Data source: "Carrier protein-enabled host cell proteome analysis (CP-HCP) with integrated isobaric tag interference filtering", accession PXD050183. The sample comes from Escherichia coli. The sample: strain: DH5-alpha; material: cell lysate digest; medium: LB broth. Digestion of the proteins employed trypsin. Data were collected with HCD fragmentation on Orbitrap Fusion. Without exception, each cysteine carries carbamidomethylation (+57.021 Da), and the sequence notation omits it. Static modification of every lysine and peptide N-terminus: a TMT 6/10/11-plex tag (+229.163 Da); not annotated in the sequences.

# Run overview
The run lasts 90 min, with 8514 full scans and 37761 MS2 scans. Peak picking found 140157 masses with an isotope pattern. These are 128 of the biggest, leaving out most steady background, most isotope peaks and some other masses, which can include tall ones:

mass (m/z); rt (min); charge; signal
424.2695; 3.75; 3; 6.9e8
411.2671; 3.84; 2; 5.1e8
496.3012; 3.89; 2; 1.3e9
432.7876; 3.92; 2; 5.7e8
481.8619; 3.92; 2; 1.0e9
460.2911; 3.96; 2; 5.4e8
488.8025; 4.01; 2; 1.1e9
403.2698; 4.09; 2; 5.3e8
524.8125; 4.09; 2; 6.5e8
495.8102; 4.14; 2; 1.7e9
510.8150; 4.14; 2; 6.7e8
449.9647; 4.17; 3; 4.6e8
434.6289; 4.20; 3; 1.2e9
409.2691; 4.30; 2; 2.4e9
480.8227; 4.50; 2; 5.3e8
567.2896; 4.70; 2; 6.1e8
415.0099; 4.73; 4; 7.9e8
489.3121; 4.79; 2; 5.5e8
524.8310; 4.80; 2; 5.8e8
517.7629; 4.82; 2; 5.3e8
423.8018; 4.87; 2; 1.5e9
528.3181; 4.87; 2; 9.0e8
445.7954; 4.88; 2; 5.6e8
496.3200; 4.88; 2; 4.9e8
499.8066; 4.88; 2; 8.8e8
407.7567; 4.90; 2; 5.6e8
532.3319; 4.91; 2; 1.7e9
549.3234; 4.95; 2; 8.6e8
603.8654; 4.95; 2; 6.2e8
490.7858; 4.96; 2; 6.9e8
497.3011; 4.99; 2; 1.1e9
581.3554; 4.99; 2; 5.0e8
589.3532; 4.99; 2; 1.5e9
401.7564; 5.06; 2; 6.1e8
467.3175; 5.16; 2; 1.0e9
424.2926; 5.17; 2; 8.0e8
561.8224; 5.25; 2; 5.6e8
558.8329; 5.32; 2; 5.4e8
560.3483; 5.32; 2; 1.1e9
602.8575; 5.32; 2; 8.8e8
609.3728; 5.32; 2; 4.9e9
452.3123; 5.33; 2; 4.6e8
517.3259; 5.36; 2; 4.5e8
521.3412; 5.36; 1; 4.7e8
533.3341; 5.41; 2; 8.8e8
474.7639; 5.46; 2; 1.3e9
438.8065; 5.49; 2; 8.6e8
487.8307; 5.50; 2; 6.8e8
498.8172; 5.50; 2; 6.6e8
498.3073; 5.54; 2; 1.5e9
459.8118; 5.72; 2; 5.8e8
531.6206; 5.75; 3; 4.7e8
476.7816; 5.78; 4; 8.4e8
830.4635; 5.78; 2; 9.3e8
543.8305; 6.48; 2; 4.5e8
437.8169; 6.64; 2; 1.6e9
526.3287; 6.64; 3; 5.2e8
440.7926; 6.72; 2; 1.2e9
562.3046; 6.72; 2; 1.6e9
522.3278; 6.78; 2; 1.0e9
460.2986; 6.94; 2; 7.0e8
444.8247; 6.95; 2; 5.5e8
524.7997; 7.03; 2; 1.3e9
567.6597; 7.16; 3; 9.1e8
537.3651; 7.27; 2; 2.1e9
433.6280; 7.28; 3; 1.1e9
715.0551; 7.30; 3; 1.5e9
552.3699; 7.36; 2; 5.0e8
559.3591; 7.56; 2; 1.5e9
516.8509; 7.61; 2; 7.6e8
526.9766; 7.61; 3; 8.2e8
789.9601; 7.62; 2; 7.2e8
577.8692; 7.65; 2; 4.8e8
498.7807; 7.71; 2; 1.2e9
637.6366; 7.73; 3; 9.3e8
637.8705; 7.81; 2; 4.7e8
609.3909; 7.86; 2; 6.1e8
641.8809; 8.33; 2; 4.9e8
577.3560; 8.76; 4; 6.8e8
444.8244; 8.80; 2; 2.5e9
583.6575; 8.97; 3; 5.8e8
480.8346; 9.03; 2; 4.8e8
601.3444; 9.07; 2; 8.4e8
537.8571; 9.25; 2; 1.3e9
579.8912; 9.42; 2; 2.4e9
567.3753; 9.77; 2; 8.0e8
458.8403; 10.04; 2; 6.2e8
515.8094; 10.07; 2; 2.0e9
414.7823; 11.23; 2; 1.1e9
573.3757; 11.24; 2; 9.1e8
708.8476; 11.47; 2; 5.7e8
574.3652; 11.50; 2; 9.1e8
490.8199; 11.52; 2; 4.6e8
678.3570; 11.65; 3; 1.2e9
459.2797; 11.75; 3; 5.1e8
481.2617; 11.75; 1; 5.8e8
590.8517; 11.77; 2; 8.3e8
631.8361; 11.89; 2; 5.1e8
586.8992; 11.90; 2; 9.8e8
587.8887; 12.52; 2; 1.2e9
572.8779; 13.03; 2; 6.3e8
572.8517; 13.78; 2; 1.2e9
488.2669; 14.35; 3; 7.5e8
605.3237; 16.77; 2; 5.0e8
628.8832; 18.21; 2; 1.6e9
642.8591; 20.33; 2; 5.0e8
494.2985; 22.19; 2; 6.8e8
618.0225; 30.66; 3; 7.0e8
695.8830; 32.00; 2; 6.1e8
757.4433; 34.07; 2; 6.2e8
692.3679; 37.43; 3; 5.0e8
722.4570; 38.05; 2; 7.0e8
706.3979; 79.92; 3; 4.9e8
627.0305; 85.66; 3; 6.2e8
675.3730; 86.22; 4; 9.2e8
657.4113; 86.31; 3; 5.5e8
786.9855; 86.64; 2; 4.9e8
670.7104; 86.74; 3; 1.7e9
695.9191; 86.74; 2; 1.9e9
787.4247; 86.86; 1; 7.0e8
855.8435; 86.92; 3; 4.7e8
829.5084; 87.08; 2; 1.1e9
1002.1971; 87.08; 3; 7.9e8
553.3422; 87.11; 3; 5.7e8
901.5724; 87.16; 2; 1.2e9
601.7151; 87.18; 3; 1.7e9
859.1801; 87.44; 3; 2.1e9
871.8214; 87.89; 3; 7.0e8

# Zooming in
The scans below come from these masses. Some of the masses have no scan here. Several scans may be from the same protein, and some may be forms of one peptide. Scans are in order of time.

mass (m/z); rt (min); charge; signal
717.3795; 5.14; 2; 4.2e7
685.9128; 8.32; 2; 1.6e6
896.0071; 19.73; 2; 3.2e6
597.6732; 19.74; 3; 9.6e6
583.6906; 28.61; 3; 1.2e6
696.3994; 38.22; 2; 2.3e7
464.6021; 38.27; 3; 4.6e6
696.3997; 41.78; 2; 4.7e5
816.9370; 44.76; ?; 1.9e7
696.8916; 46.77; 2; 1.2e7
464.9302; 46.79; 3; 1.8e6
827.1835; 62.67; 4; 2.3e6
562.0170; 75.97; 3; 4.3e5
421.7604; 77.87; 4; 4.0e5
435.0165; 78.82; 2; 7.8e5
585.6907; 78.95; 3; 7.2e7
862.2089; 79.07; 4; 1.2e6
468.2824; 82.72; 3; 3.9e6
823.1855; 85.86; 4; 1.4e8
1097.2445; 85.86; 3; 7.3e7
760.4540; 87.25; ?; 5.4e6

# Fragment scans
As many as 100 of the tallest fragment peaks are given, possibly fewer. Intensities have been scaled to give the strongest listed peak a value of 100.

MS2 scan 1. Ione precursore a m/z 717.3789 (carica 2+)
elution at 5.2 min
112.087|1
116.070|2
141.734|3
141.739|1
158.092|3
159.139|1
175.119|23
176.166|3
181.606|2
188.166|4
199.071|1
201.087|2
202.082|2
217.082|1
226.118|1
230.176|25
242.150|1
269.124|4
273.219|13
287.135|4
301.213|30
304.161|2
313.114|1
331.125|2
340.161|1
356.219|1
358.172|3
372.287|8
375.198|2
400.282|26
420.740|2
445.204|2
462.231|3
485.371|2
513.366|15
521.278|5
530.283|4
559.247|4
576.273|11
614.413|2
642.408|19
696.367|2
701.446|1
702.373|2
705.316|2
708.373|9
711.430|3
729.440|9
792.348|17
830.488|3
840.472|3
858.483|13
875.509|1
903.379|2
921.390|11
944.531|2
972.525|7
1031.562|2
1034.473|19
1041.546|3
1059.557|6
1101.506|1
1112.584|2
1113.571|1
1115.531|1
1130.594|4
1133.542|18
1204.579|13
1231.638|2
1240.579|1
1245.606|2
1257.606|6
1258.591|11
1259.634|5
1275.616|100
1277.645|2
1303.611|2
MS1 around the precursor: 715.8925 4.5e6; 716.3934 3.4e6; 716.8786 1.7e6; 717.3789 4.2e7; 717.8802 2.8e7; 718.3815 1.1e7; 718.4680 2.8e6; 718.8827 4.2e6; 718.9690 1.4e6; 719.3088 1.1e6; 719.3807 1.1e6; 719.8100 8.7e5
Peaks accounted for:
y1: 175.119
y2: 304.161
y3: 375.198
y4: 462.231
y5: 576.273
y6: 705.316
y7: 792.348
y8: 921.390
y9: 1034.473
y10: 1133.542
b4: 642.408
b5: 729.440
b6: 858.483
b7: 972.525
b8: 1059.557
b9: 1130.594
b10: 1259.634
y1-NH3: 158.092
y2-NH3: 287.135
y3-NH3: 358.172
y4-NH3: 445.204
y5-NH3: 559.247
y8-H2O: 903.379
y10-H2O: 1115.531
b5-H2O: 711.430
b6-H2O: 840.472
b8-H2O: 1041.546
b9-H2O: 1112.584
b9-NH3: 1113.571
a6: 830.488
a7: 944.531
a8: 1031.562
a10: 1231.638
precursor-H2O++: 708.373
internal ES-H2O: 199.071
internal AE: 201.087
internal NS: 202.082
internal ES: 217.082
internal SEN-H2O: 313.114
internal SEN: 331.125
imm R-NH3: 112.087
Proposed peptide: AVIESENSAER
Certainty: 99%
Other contenders: -

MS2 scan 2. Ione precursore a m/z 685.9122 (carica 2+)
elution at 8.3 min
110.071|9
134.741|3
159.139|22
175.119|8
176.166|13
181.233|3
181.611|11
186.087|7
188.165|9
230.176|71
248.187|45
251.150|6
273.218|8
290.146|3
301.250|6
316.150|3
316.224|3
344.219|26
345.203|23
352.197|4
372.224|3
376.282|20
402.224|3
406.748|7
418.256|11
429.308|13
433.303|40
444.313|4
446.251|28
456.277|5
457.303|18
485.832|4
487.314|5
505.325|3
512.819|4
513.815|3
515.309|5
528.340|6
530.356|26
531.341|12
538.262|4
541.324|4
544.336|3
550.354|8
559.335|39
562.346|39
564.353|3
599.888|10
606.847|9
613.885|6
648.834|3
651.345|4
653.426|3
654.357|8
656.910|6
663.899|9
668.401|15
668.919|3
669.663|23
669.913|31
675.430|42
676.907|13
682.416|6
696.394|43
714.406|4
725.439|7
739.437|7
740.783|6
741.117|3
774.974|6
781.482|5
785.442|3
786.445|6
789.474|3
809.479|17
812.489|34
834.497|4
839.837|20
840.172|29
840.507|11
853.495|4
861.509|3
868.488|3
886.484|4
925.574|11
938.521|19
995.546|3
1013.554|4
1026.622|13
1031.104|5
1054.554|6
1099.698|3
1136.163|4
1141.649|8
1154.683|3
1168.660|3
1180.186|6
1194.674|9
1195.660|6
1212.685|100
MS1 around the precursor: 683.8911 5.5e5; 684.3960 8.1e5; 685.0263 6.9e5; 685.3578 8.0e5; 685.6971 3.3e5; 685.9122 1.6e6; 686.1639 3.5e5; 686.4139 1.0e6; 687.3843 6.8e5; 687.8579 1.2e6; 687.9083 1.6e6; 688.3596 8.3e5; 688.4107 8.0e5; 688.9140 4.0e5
Peaks accounted for:
y1: 376.282
y2: 433.303
y3: 562.346
y4: 675.430
y5: 812.489
y5++: 406.748
y6: 925.574
y7: 1026.622
y7++: 513.815
b1: 345.203
b2: 446.251
b3: 559.335
b4: 696.394
b5: 809.479
b6: 938.521
b7: 995.546
y3-H2O: 544.336
b3-H2O: 541.324
a2: 418.256
a3: 531.341
a4: 668.401
a5: 781.482
precursor-H2O++: 676.907
imm H: 110.071
Proposed peptide: DTLHLEGK
Certainty: 99%
Other contenders: -

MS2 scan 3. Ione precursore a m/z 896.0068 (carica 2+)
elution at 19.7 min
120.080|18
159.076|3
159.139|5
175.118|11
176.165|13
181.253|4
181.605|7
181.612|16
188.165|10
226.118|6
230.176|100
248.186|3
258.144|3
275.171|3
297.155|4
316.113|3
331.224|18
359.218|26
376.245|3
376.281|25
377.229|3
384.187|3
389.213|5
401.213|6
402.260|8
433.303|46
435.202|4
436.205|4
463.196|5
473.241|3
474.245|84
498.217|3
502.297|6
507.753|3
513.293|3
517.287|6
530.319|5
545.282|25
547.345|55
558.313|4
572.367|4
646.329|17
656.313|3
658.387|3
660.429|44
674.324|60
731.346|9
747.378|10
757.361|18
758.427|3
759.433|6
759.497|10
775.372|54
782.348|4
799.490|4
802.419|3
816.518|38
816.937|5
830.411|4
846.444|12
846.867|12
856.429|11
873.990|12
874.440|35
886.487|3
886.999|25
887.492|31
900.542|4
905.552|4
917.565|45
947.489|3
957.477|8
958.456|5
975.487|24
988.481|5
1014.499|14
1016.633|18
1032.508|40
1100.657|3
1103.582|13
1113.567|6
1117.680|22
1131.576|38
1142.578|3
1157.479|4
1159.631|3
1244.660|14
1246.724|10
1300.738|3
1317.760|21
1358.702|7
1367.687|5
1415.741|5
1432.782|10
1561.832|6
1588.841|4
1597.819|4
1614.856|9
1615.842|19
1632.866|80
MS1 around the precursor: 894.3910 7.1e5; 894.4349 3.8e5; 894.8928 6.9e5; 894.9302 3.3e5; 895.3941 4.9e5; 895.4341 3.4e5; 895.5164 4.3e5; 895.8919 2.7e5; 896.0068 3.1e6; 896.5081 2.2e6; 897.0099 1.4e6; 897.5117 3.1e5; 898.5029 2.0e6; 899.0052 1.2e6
Peaks accounted for:
y1: 376.281
y2: 433.303
y3: 547.345
y4: 660.429
y5: 759.497
y6: 816.518
y7: 917.565
y8: 1016.633
y9: 1117.680
y10: 1246.724
y11: 1317.760
y12: 1432.782
b1: 359.218
b2: 474.245
b3: 545.282
b4: 674.324
b5: 775.372
b6: 874.440
b7: 975.487
b8: 1032.508
b9: 1131.576
b10: 1244.660
b11: 1358.702
b12: 1415.741
y3-NH3: 530.319
y6-NH3: 799.490
y7-NH3: 900.542
y9-NH3: 1100.657
y11-NH3: 1300.738
b4-H2O: 656.313
b5-H2O: 757.361
b6-H2O: 856.429
b7-H2O: 957.477
b8-H2O: 1014.499
b9-H2O: 1113.567
a1: 331.224
a3: 517.287
a4: 646.329
a5: 747.378
a6: 846.444
a7: 947.489
a9: 1103.582
precursor-H2O++: 886.999
precursor-NH3++: 887.492
internal TG: 159.076
internal VTG: 258.144
internal DAE: 316.113
Proposed peptide: EDAETVTGVINGK
Certainty: 99%
Other contenders: -

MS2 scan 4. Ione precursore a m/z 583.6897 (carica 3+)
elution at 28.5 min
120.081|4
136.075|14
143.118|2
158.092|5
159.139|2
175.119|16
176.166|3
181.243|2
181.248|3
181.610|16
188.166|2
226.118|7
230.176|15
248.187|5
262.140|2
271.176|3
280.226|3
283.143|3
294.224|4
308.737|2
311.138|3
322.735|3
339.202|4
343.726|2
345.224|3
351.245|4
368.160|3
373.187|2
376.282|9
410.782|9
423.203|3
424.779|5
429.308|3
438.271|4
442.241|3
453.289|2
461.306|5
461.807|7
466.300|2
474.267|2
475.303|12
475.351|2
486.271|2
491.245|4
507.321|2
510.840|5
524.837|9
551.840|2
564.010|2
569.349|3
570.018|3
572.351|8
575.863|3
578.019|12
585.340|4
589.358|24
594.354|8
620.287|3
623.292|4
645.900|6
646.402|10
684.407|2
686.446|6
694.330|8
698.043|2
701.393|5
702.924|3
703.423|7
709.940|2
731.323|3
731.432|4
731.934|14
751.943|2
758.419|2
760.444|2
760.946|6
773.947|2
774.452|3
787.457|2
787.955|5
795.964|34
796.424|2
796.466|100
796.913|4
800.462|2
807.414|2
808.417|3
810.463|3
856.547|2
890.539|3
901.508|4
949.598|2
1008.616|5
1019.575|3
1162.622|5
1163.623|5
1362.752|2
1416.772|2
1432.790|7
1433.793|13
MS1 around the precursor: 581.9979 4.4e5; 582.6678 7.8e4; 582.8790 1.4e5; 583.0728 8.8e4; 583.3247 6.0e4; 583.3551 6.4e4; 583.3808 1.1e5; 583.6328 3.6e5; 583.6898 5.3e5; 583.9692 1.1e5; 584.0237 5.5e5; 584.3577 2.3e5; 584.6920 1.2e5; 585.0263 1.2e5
Peaks accounted for:
y1: 175.119
y3: 345.224
y5: 572.351
y6: 701.393
y7: 800.462
y8: 901.508
y11: 1162.622
b1++: 294.224
b2++: 322.735
b3++: 351.245
b4++: 424.779
b5: 949.598
b5++: 475.303
b6++: 524.837
b7++: 589.358
b8++: 645.900
b9++: 702.924
b10++: 731.432
b11++: 787.955
y1-NH3: 158.092
y2-NH3: 271.176
y4-NH3: 442.241
b5-H2O++: 466.300
precursor-NH3+++: 578.019
imm F: 120.081
y11 isotope: 1163.623
Proposed peptide: KGGFTVELNGIR
Certainty: 99%
Other contenders: -

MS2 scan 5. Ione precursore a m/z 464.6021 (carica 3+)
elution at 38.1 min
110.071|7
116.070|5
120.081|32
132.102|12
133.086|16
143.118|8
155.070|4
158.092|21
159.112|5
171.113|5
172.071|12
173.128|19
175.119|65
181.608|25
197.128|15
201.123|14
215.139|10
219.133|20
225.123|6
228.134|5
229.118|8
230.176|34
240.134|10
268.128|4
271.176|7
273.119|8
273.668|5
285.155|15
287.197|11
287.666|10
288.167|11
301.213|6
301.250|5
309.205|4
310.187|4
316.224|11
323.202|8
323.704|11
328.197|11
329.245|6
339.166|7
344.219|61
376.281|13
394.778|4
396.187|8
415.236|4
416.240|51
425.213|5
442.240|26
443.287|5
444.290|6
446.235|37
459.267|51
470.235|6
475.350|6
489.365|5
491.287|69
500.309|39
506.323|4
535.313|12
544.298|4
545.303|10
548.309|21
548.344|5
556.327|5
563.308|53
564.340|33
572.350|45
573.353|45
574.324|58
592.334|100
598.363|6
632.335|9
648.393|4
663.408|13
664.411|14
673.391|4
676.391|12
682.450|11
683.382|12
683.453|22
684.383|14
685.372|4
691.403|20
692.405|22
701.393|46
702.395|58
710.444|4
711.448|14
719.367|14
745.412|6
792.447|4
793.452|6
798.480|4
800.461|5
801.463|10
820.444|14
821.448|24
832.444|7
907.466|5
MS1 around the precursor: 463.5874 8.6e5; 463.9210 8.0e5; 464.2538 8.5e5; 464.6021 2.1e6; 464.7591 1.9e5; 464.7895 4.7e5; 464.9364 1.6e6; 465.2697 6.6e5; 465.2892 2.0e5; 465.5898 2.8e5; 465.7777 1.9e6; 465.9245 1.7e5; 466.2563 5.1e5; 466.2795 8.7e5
Against scan 4, this peptide measures about 357.26 Da lighter. Recurring here: scan 4's y1, y5, y6 and y7. Moved by the same mass: scan 4's b5 to 592.334 (b4 here).
Peaks accounted for:
y1: 175.119
y4: 459.267
y5: 572.350
y6: 701.393
y7: 800.461
b2: 344.219
b3: 491.287
b4: 592.334
b5: 691.403
b6: 820.444
y1-NH3: 158.092
y2-NH3: 271.176
y3-NH3: 328.197
y4-NH3: 442.240
y6-H2O: 683.382
y10-H2O++: 544.298
b4-H2O: 574.324
b5-H2O: 673.391
a2: 316.224
a5: 663.408
a6: 792.447
internal LNG: 285.155
imm F: 120.081
Proposed peptide: GGFTVELNGIR
Certainty: 99%
Other contenders: -

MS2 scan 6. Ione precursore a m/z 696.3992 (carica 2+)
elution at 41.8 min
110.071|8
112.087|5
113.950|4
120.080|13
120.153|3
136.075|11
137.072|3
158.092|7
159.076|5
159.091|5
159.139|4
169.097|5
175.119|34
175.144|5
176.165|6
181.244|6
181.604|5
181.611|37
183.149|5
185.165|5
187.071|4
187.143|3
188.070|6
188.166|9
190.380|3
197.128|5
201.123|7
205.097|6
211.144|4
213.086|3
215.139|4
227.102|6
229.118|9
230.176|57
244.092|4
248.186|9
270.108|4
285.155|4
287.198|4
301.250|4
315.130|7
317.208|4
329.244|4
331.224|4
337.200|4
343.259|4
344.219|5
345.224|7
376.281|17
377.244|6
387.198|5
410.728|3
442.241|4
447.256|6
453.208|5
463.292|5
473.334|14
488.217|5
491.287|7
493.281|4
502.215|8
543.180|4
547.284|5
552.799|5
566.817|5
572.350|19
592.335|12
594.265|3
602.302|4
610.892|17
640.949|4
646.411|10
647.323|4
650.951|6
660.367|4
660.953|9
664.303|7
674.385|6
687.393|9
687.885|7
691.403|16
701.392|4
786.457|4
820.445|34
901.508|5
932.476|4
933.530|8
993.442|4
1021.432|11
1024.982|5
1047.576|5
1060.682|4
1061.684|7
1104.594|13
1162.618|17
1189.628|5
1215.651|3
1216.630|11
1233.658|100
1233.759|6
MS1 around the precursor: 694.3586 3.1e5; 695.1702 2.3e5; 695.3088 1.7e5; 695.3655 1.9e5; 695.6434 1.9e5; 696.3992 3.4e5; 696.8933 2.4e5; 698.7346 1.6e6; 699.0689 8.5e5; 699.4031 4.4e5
The same neutral mass as scan 5, at another charge, but 4 min later. The peaks in common include scan 5's b2, b3, b4, b5, b6, y1, y5 and y6.
Peaks accounted for:
y1: 175.119
y3: 345.224
y5: 572.350
y6: 701.392
y8: 901.508
b1: 287.198
b2: 344.219
b3: 491.287
b4: 592.335
b5: 691.403
b6: 820.445
b7: 933.530
b8: 1047.576
b9: 1104.594
y1-NH3: 158.092
y4-NH3: 442.241
a3: 463.292
precursor-H2O++: 687.393
precursor-NH3++: 687.885
internal LNG: 285.155
imm R-NH3: 112.087
imm F: 120.080
Proposed peptide: GGFTVELNGIR
Certainty: 99%
Other contenders: -

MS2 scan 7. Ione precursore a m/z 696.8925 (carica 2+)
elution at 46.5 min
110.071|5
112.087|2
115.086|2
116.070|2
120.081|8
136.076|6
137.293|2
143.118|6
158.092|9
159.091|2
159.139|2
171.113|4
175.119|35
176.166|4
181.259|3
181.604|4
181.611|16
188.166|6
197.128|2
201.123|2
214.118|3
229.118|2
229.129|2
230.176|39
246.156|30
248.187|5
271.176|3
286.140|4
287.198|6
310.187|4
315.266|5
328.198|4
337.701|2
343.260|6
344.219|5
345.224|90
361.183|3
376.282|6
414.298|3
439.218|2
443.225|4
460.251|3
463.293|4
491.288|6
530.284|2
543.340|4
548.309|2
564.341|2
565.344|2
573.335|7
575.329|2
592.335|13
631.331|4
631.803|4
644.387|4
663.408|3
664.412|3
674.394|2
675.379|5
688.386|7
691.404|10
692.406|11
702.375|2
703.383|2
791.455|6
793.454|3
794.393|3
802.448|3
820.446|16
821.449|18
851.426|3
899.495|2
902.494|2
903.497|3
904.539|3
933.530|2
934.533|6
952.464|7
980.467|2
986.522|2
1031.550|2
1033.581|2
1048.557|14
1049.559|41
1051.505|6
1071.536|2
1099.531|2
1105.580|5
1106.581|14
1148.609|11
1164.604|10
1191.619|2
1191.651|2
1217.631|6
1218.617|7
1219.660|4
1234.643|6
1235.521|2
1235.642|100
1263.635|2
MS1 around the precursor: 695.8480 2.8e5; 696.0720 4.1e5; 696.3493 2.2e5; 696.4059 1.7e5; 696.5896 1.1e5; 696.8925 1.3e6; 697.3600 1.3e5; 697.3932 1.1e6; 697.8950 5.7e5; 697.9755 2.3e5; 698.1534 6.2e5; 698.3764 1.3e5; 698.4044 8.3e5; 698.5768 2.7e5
Relative to scan 5, the neutral mass is about 0.99 Da heavier. Shared peaks include that scan's b2, b3, b4, b5, b6 and y1. Shifted by that mass: scan 5's y4 to 460.251, y5 to 573.335, y6 to 702.375.
Peaks accounted for:
y1: 175.119
y3: 345.224
y4: 460.251
y5: 573.335
y6: 702.375
y8: 902.494
y9: 1049.559
y10: 1106.581
b2: 344.219
b3: 491.288
b4: 592.335
b5: 691.404
b6: 820.446
b7: 933.530
b8: 1048.557
b9: 1105.580
y1-NH3: 158.092
y2-NH3: 271.176
y3-NH3: 328.198
y4-NH3: 443.225
y9-H2O: 1031.550
a3: 463.293
a5: 663.408
precursor-NH3++: 688.386
internal LN[Deamidated]G: 286.140
imm R-NH3: 112.087
imm F: 120.081
y8 isotope: 903.497
Proposed peptide: GGFTVELN[Deamidated]GIR
Certainty: 99%
Other contenders: -

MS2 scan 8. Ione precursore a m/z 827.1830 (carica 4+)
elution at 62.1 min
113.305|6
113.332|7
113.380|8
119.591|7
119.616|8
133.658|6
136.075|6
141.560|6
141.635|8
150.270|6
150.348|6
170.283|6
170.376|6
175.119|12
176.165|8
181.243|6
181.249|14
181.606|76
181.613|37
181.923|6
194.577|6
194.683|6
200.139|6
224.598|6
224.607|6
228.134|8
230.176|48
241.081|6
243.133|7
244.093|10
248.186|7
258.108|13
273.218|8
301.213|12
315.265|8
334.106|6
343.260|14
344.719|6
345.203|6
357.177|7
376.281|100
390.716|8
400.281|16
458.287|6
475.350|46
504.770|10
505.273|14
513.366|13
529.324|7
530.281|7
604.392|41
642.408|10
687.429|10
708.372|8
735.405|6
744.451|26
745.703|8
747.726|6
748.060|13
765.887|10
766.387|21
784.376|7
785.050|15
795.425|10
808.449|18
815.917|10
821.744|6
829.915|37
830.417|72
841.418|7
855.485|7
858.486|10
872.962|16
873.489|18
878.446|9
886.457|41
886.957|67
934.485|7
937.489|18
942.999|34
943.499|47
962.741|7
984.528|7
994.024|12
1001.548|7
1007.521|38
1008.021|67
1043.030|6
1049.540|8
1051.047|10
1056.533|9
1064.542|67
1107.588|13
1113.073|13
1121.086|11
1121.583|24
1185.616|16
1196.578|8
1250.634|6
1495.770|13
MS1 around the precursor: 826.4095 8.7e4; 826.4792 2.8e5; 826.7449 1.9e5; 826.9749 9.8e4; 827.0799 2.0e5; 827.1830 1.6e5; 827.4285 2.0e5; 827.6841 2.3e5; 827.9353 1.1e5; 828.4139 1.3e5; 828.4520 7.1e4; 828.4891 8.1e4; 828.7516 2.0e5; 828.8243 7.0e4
Peaks accounted for:
y1: 376.281
y2: 475.350
y3: 604.392
y5: 808.449
y6: 937.489
b1: 301.213
b2: 400.281
b3: 513.366
b4: 642.408
b6: 858.486
b11++: 708.372
b12++: 765.887
b13++: 829.915
b14++: 886.457
b15++: 942.999
b16++: 1007.521
b17++: 1064.542
b18++: 1121.086
y4-CH4SO: 687.429
y5-CH4SO: 744.451
y6-CH4SO: 873.489
y7-CH4SO: 1001.548
b15-NH3++: 934.485
a1: 273.218
internal EGM[Oxidation]: 334.106
internal DQL: 357.177
b13++ isotope: 830.417
b14++ isotope: 886.957
b15++ isotope: 943.499
b16++ isotope: 1008.021
b18++ isotope: 1121.583
Proposed peptide: AVIESENSAERDQLLENLQEGM[Oxidation]EVK
Certainty: 99%
Other contenders: -

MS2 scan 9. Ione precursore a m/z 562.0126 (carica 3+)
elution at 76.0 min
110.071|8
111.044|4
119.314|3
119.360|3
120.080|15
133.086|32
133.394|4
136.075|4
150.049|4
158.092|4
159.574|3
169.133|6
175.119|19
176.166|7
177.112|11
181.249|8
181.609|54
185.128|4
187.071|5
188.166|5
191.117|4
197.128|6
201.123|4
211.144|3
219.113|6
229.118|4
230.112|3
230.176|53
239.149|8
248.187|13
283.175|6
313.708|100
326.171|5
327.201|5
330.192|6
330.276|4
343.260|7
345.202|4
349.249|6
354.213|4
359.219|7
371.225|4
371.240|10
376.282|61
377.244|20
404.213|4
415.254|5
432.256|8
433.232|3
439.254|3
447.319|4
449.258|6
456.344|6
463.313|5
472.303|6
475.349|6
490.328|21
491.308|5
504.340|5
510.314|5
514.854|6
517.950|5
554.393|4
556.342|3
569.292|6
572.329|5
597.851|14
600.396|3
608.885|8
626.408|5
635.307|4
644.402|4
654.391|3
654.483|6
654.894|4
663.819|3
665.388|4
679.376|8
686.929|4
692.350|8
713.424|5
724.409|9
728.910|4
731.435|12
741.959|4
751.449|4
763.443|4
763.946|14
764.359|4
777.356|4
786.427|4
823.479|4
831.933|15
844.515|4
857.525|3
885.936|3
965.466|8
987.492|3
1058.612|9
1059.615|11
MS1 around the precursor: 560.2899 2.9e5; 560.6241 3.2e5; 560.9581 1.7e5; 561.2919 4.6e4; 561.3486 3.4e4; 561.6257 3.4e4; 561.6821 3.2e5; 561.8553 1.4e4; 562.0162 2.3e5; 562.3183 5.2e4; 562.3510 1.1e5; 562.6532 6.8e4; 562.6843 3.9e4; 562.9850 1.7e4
Peaks accounted for:
y1: 175.119
y3: 371.240
y5: 626.408
y5++: 313.708
y6++: 371.225
y11++: 597.851
y12++: 654.391
b1: 377.244
b2: 490.328
b4: 644.402
b5: 731.435
b6: 844.515
b8: 1058.612
y1-NH3: 158.092
y3-NH3: 354.213
y4-NH3: 510.314
y6-NH3: 724.409
y7-NH3: 823.479
b2-H2O: 472.303
b5-H2O: 713.424
a1: 349.249
precursor-NH3+++: 556.342
internal PGSLVD: 569.292
imm F: 120.080
y12++ isotope: 654.894
b8 isotope: 1059.615
Proposed peptide: FLPGSLVDVRPVR
Certainty: 99%
Other contenders: -

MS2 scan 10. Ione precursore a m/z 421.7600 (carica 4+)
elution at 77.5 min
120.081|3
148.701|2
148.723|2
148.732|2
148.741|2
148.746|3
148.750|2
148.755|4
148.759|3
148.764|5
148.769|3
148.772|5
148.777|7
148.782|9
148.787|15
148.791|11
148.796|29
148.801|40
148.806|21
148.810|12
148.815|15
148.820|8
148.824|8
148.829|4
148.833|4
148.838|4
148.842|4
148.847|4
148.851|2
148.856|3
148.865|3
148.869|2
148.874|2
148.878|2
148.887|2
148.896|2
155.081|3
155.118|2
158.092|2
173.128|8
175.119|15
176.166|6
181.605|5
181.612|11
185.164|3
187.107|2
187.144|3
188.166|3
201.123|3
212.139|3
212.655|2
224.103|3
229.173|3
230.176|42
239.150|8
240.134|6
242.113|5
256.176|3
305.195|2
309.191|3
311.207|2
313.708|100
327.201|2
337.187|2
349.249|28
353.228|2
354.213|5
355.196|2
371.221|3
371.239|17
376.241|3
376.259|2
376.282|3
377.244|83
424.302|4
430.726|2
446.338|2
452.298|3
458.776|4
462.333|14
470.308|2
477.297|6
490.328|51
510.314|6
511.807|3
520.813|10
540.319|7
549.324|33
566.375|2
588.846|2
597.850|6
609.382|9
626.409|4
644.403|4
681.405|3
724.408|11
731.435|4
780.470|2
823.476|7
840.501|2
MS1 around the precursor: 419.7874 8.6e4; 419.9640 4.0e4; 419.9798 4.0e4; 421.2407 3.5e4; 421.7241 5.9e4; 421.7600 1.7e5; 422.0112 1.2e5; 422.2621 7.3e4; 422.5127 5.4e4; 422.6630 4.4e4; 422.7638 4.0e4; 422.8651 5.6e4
The same neutral mass as scan 9, in a different charge state, but 2 min later. The peaks in common include scan 9's y1, y3, y5, y5++, y6++ and y11++.
Peaks accounted for:
y1: 175.119
y3: 371.239
y5: 626.409
y5++: 313.708
y6++: 371.221
y7: 840.501
y8++: 477.297
y9++: 520.813
y10++: 549.324
y11++: 597.850
y1-NH3: 158.092
y2-H2O: 256.176
y3-H2O: 353.228
y3-NH3: 354.213
y4-NH3: 510.314
y5-NH3: 609.382
y5-NH3++: 305.195
y6-NH3: 724.408
y7-NH3: 823.476
y9-H2O++: 511.807
y10-H2O++: 540.319
y11-H2O++: 588.846
internal PG: 155.081
internal SL-CO: 173.128
internal SL: 201.123
internal PGS-H2O: 224.103
internal PGS: 242.113
internal LPGS: 355.196
internal VRPV: 452.298
imm F: 120.081
Proposed peptide: FLPGSLVDVRPVR
Certainty: 99%
Other contenders: -

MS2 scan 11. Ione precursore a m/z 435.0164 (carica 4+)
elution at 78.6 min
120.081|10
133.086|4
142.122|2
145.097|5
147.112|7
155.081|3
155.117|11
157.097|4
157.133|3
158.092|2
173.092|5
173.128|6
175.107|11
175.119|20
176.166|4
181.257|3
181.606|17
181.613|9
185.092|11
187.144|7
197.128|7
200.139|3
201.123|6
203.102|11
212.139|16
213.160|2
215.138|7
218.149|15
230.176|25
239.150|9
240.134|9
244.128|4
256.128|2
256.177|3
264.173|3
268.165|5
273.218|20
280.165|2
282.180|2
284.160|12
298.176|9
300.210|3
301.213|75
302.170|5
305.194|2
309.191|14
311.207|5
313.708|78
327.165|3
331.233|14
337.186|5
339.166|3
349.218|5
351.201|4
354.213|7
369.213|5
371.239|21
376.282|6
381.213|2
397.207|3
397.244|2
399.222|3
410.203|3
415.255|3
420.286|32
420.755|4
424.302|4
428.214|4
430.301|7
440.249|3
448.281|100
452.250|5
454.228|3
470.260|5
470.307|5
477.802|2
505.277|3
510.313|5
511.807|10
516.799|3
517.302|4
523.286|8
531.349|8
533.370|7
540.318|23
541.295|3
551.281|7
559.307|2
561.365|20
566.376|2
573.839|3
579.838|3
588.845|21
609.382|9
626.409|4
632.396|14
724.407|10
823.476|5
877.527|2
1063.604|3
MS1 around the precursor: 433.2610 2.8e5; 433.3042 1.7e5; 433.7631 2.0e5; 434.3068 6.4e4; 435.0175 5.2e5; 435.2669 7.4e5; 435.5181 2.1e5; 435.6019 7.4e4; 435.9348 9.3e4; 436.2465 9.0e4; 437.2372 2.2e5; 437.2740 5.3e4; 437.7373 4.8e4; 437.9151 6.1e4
Compared with scan 9, this peptide measures about 53.02 Da heavier. The peaks in common include that scan's y1, y3, y5 and y5++.
Peaks accounted for:
y1: 175.119
y3: 371.239
y4++: 264.173
y5: 626.409
y5++: 313.708
y7++: 420.755
y9++: 511.807
y10++: 540.318
y11++: 588.845
y1-NH3: 158.092
y2-H2O: 256.177
y3-NH3: 354.213
y4-NH3: 510.313
y5-NH3: 609.382
y5-NH3++: 305.194
y6-NH3: 724.407
y7-NH3: 823.476
y11-H2O++: 579.838
internal PG: 155.081
internal PV: 197.128
internal LV: 213.160
internal GS[Dehydrated]L: 240.134
internal LPG: 268.165
internal S[Dehydrated]LV: 282.180
internal LPGS[Dehydrated]: 337.186
internal S[Dehydrated]LVD: 397.207
internal PGS[Dehydrated]LVD: 551.281
imm F: 120.081
Proposed peptide: AFLPGS[Dehydrated]LVDVRPVR
Certainty: 85%
Other contenders: -

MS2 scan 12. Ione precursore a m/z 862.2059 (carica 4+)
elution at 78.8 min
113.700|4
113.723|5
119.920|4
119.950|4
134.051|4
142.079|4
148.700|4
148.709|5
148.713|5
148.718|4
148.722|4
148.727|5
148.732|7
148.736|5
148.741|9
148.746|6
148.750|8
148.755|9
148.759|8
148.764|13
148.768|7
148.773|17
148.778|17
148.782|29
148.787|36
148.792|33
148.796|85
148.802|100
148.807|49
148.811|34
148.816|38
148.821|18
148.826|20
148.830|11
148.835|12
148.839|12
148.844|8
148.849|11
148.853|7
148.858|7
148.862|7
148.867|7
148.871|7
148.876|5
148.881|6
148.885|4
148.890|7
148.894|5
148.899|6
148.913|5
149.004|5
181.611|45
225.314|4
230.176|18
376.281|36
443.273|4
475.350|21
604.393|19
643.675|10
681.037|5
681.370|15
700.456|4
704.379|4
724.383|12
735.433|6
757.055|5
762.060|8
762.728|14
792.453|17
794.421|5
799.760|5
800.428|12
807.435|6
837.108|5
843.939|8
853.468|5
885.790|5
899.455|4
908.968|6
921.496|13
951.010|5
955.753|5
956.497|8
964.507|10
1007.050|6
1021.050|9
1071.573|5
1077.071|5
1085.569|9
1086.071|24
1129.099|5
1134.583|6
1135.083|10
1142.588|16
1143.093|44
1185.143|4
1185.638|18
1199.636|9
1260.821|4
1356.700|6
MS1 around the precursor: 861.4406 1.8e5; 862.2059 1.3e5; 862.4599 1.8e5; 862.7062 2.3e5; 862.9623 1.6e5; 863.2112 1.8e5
Compared with scan 8, the neutral mass is about 140.09 Da heavier. Shared peaks include scan 8's y1, y2 and y3.
Peaks accounted for:
y1: 376.281
y2: 475.350
y3: 604.393
y4: 735.433
y5: 792.453
y6: 921.496
b6++: 443.273
b13++: 843.939
b15++: 964.507
b16++: 1021.050
b16+++: 681.037
b17++: 1085.569
b18++: 1142.588
b18+++: 762.060
b19+++: 799.760
y12-H2O++: 807.435
y15-H2O++: 1007.050
y16-H2O++: 1071.573
b14-NH3++: 899.455
b17-NH3++: 1077.071
Proposed peptide: RAVIESENSAERDQLLENLQEGMEVK
Certainty: 99%
Other contenders: -

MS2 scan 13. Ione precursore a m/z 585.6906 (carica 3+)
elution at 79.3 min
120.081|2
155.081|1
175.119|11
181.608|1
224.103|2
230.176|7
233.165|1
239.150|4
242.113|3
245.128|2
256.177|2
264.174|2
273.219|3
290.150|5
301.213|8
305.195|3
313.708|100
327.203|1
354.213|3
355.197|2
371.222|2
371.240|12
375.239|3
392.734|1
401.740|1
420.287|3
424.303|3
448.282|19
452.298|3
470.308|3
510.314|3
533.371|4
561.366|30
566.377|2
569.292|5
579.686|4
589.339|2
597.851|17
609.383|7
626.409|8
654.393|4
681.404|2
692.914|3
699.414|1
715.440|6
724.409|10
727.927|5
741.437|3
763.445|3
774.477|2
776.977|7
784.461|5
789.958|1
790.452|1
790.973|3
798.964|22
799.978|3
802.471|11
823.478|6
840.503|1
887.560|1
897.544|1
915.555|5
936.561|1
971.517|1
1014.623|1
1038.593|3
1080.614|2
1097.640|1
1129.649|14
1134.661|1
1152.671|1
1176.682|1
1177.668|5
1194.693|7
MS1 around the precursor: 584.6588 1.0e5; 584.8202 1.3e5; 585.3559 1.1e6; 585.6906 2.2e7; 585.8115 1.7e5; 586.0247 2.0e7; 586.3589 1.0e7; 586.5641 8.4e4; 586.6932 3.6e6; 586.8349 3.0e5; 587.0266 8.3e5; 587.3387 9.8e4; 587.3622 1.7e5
Compared with scan 11, this peptide measures about 18.01 Da heavier. Shared peaks include scan 11's y1, y3, y4++, y5 and y5++. Shifted by that mass, divided by the ion's charge: that scan's y11++ to 597.851.
Peaks accounted for:
y1: 175.119
y3: 371.240
y4++: 264.174
y5: 626.409
y5++: 313.708
y6: 741.437
y6++: 371.222
y7: 840.503
y10: 1097.640
y11: 1194.693
y11++: 597.851
y12++: 654.393
y13++: 727.927
b2: 448.282
b3: 561.366
b5: 715.440
b6: 802.471
b7: 915.555
b8: 1014.623
b9: 1129.649
b11++: 692.914
b13++: 790.973
y2-H2O: 256.177
y3-NH3: 354.213
y4-NH3: 510.314
y5-NH3: 609.383
y5-NH3++: 305.195
y6-NH3: 724.409
y7-NH3: 823.478
y8-NH3: 936.561
y10-NH3: 1080.614
y11-H2O: 1176.682
y11-NH3: 1177.668
y11-NH3++: 589.339
b6-H2O: 784.461
b7-H2O: 897.544
a3: 533.371
a7: 887.560
precursor-H2O+++: 579.686
internal PG: 155.081
internal PGS-H2O: 224.103
internal PGS: 242.113
internal LPGS: 355.197
internal VRPV: 452.298
internal PGSLVD: 569.292
imm F: 120.081
Proposed peptide: AFLPGSLVDVRPVR
Certainty: 99%
Other contenders: -

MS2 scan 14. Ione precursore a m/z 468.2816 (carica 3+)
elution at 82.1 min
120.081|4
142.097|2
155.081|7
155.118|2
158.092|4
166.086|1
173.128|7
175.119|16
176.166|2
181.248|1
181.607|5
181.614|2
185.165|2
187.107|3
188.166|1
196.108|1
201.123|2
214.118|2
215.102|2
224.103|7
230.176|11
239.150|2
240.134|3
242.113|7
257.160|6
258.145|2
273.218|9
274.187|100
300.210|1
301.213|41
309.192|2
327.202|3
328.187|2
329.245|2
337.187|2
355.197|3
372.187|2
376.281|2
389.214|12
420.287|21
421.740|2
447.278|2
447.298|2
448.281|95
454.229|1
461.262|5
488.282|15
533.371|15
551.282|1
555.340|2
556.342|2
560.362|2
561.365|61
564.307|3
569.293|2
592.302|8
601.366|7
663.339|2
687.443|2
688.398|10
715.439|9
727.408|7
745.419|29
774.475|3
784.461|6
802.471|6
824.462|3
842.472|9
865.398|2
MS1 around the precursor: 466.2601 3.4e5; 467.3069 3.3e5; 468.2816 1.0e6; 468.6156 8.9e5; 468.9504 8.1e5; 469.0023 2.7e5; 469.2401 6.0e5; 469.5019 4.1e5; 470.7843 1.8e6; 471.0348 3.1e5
Relative to scan 13, this peptide measures about 352.23 Da lighter. Shared peaks include scan 13's b5, b6 and y1. Shifted by that mass: scan 13's y5 to 274.187 (y2 here), y6 to 389.214 (y3 here), y7 to 488.282 (y4 here), y10 to 745.419 (y7 here), y11 to 842.472 (y8 here).
Peaks accounted for:
y1: 175.119
y2: 274.187
y3: 389.214
y4: 488.282
y5: 601.366
y6: 688.398
y7: 745.419
y8: 842.472
y8++: 421.740
b5: 715.439
b6: 802.471
y1-NH3: 158.092
y2-NH3: 257.160
y3-NH3: 372.187
y7-H2O: 727.408
y8-H2O: 824.462
b6-H2O: 784.461
a5: 687.443
a6: 774.475
internal PG: 155.081
internal SL-CO: 173.128
internal VD-CO: 187.107
internal SL: 201.123
internal VD: 215.102
internal PGS-H2O: 224.103
internal GSL-H2O: 240.134
internal PGS: 242.113
internal GSL: 258.145
internal LVD: 328.187
internal LPGS: 355.197
internal PGSLVD: 569.293
imm F: 120.081
Proposed peptide: AFLPGSLVDVR
Certainty: 99%
Other contenders: -

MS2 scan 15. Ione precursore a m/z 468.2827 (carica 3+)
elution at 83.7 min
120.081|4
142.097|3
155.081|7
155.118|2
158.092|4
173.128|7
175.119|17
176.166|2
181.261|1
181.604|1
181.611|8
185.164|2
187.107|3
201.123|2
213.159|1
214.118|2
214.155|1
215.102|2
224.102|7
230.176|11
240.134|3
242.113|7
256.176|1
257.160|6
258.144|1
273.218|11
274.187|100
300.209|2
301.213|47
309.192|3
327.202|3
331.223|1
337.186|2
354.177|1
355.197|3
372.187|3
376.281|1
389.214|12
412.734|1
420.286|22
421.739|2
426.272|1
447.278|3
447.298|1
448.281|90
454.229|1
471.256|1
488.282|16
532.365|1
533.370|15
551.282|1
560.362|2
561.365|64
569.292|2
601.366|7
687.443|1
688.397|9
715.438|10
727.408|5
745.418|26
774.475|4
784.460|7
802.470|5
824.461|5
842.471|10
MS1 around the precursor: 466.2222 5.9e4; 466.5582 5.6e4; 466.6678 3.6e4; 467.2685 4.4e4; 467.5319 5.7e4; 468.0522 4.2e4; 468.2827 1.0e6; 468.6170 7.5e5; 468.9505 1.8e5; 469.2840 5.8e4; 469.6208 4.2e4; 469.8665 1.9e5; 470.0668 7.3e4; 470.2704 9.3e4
Same precursor as scan 14, but 2 min later. The peaks in common include that scan's y2, y3, y4, y5, y6, y7, y8 and y8++.
Peaks accounted for:
y1: 175.119
y2: 274.187
y3: 389.214
y4: 488.282
y5: 601.366
y6: 688.397
y7: 745.418
y8: 842.471
y8++: 421.739
b5: 715.438
b6: 802.470
y1-NH3: 158.092
y2-H2O: 256.176
y2-NH3: 257.160
y3-NH3: 372.187
y4-NH3: 471.256
y7-H2O: 727.408
y8-H2O: 824.461
y8-H2O++: 412.734
b6-H2O: 784.460
a5: 687.443
internal PG: 155.081
internal SL-CO: 173.128
internal LV-CO: 185.164
internal VD-CO: 187.107
internal SL: 201.123
internal LV: 213.159
internal VD: 215.102
internal PGS-H2O: 224.102
internal GSL-H2O: 240.134
internal PGS: 242.113
internal GSL: 258.144
internal LPGS: 355.197
internal PGSLVD: 569.292
imm F: 120.081
Proposed peptide: AFLPGSLVDVR
Certainty: 99%
Other contenders: -

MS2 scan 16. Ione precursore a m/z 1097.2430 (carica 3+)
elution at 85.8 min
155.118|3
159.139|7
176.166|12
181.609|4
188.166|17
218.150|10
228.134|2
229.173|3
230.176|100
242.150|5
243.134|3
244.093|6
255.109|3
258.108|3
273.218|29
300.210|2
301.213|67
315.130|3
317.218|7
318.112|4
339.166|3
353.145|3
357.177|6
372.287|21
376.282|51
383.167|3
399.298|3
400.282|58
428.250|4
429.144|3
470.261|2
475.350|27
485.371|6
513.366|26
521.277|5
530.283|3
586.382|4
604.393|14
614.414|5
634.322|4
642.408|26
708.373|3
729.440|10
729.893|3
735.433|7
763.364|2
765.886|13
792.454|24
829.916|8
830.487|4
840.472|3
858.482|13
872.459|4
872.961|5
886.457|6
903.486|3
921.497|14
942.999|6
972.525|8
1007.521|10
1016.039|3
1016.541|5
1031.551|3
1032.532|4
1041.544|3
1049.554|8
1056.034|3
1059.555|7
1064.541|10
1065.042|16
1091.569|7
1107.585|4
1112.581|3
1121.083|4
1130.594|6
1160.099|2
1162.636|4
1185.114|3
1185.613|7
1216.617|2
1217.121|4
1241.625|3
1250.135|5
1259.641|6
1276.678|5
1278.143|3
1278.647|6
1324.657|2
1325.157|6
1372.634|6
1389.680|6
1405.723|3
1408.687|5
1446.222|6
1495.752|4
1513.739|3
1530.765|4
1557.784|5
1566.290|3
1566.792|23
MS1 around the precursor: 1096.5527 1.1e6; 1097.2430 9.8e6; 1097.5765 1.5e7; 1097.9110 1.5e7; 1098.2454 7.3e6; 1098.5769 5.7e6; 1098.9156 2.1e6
Relative to scan 8, the neutral mass is about 16.00 Da lighter. Shared peaks include that scan's b14++, b15++, b16++, b17++, b18++, y1, y2 and y3. Moved by the same mass: that scan's y5 to 792.454, y6 to 921.497.
Peaks accounted for:
y1: 376.282
y2: 475.350
y3: 604.393
y4: 735.433
y5: 792.454
y6: 921.497
y7: 1049.554
y8: 1162.636
y9: 1276.678
y10: 1405.723
y15++: 1016.039
y19++: 1216.617
y21++: 1324.657
b2: 400.282
b3: 513.366
b4: 642.408
b5: 729.440
b6: 858.482
b7: 972.525
b8: 1059.555
b9: 1130.594
b10: 1259.641
b11++: 708.373
b12: 1530.765
b12++: 765.886
b13++: 829.916
b14++: 886.457
b15++: 942.999
b16++: 1007.521
b17++: 1064.541
b18++: 1121.083
b19++: 1185.114
b21++: 1278.143
y3-H2O: 586.382
y6-H2O: 903.486
y7-H2O: 1031.551
y7-NH3: 1032.532
y17-NH3++: 1107.585
b6-H2O: 840.472
b8-H2O: 1041.544
b9-H2O: 1112.581
b10-H2O: 1241.625
b12-NH3: 1513.739
b17-NH3++: 1056.034
a2: 372.287
a3: 485.371
a4: 614.414
a6: 830.487
precursor-NH3+++: 1091.569
internal NL: 228.134
internal QL: 242.150
internal IE: 243.134
internal EN: 244.093
internal QE: 258.108
internal QEG: 315.130
internal EGM: 318.112
internal DQL: 357.177
internal DQLL: 470.261
y15++ isotope: 1016.541
b17++ isotope: 1065.042
b19++ isotope: 1185.613
y19++ isotope: 1217.121
b21++ isotope: 1278.647
y21++ isotope: 1325.157
Proposed peptide: AVIESENSAERDQLLENLQEGMEVK
Certainty: 99%
Other contenders: -

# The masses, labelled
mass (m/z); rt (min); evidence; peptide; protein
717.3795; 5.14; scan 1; AVIESENSAER; rpsA
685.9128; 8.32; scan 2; DTLHLEGK; rpsA
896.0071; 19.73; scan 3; EDAETVTGVINGK; rpsA
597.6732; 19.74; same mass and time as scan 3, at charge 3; EDAETVTGVINGK; rpsA
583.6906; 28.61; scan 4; KGGFTVELNGIR; rpsA
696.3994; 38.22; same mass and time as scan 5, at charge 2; GGFTVELNGIR; rpsA
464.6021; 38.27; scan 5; GGFTVELNGIR; rpsA
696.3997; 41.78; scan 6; GGFTVELNGIR; rpsA
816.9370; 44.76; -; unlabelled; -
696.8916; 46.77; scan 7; GGFTVELN[Deamidated]GIR; rpsA
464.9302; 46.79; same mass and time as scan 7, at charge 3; GGFTVELN[Deamidated]GIR; rpsA
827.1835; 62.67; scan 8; AVIESENSAERDQLLENLQEGM[Oxidation]EVK; rpsA
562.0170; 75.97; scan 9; FLPGSLVDVRPVR; rpsA
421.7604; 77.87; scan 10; FLPGSLVDVRPVR; rpsA
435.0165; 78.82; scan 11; AFLPGS[Dehydrated]LVDVRPVR; rpsA
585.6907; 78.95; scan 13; AFLPGSLVDVRPVR; rpsA
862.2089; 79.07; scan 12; RAVIESENSAERDQLLENLQEGMEVK; rpsA
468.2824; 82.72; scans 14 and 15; AFLPGSLVDVR; rpsA
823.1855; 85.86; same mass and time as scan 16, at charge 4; AVIESENSAERDQLLENLQEGMEVK; rpsA
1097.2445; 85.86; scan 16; AVIESENSAERDQLLENLQEGMEVK; rpsA
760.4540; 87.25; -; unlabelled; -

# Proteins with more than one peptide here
- Scans 1, 2, 3, 4, 5, 6, 7, 8, 9, 10, 11, 12, 13, 14, 15 and 16: 10 peptides of Small ribosomal subunit protein bS1 (rpsA, P0AG69). These scans cover residues 103-115, 117-150 and 171-196 of its 557 residues.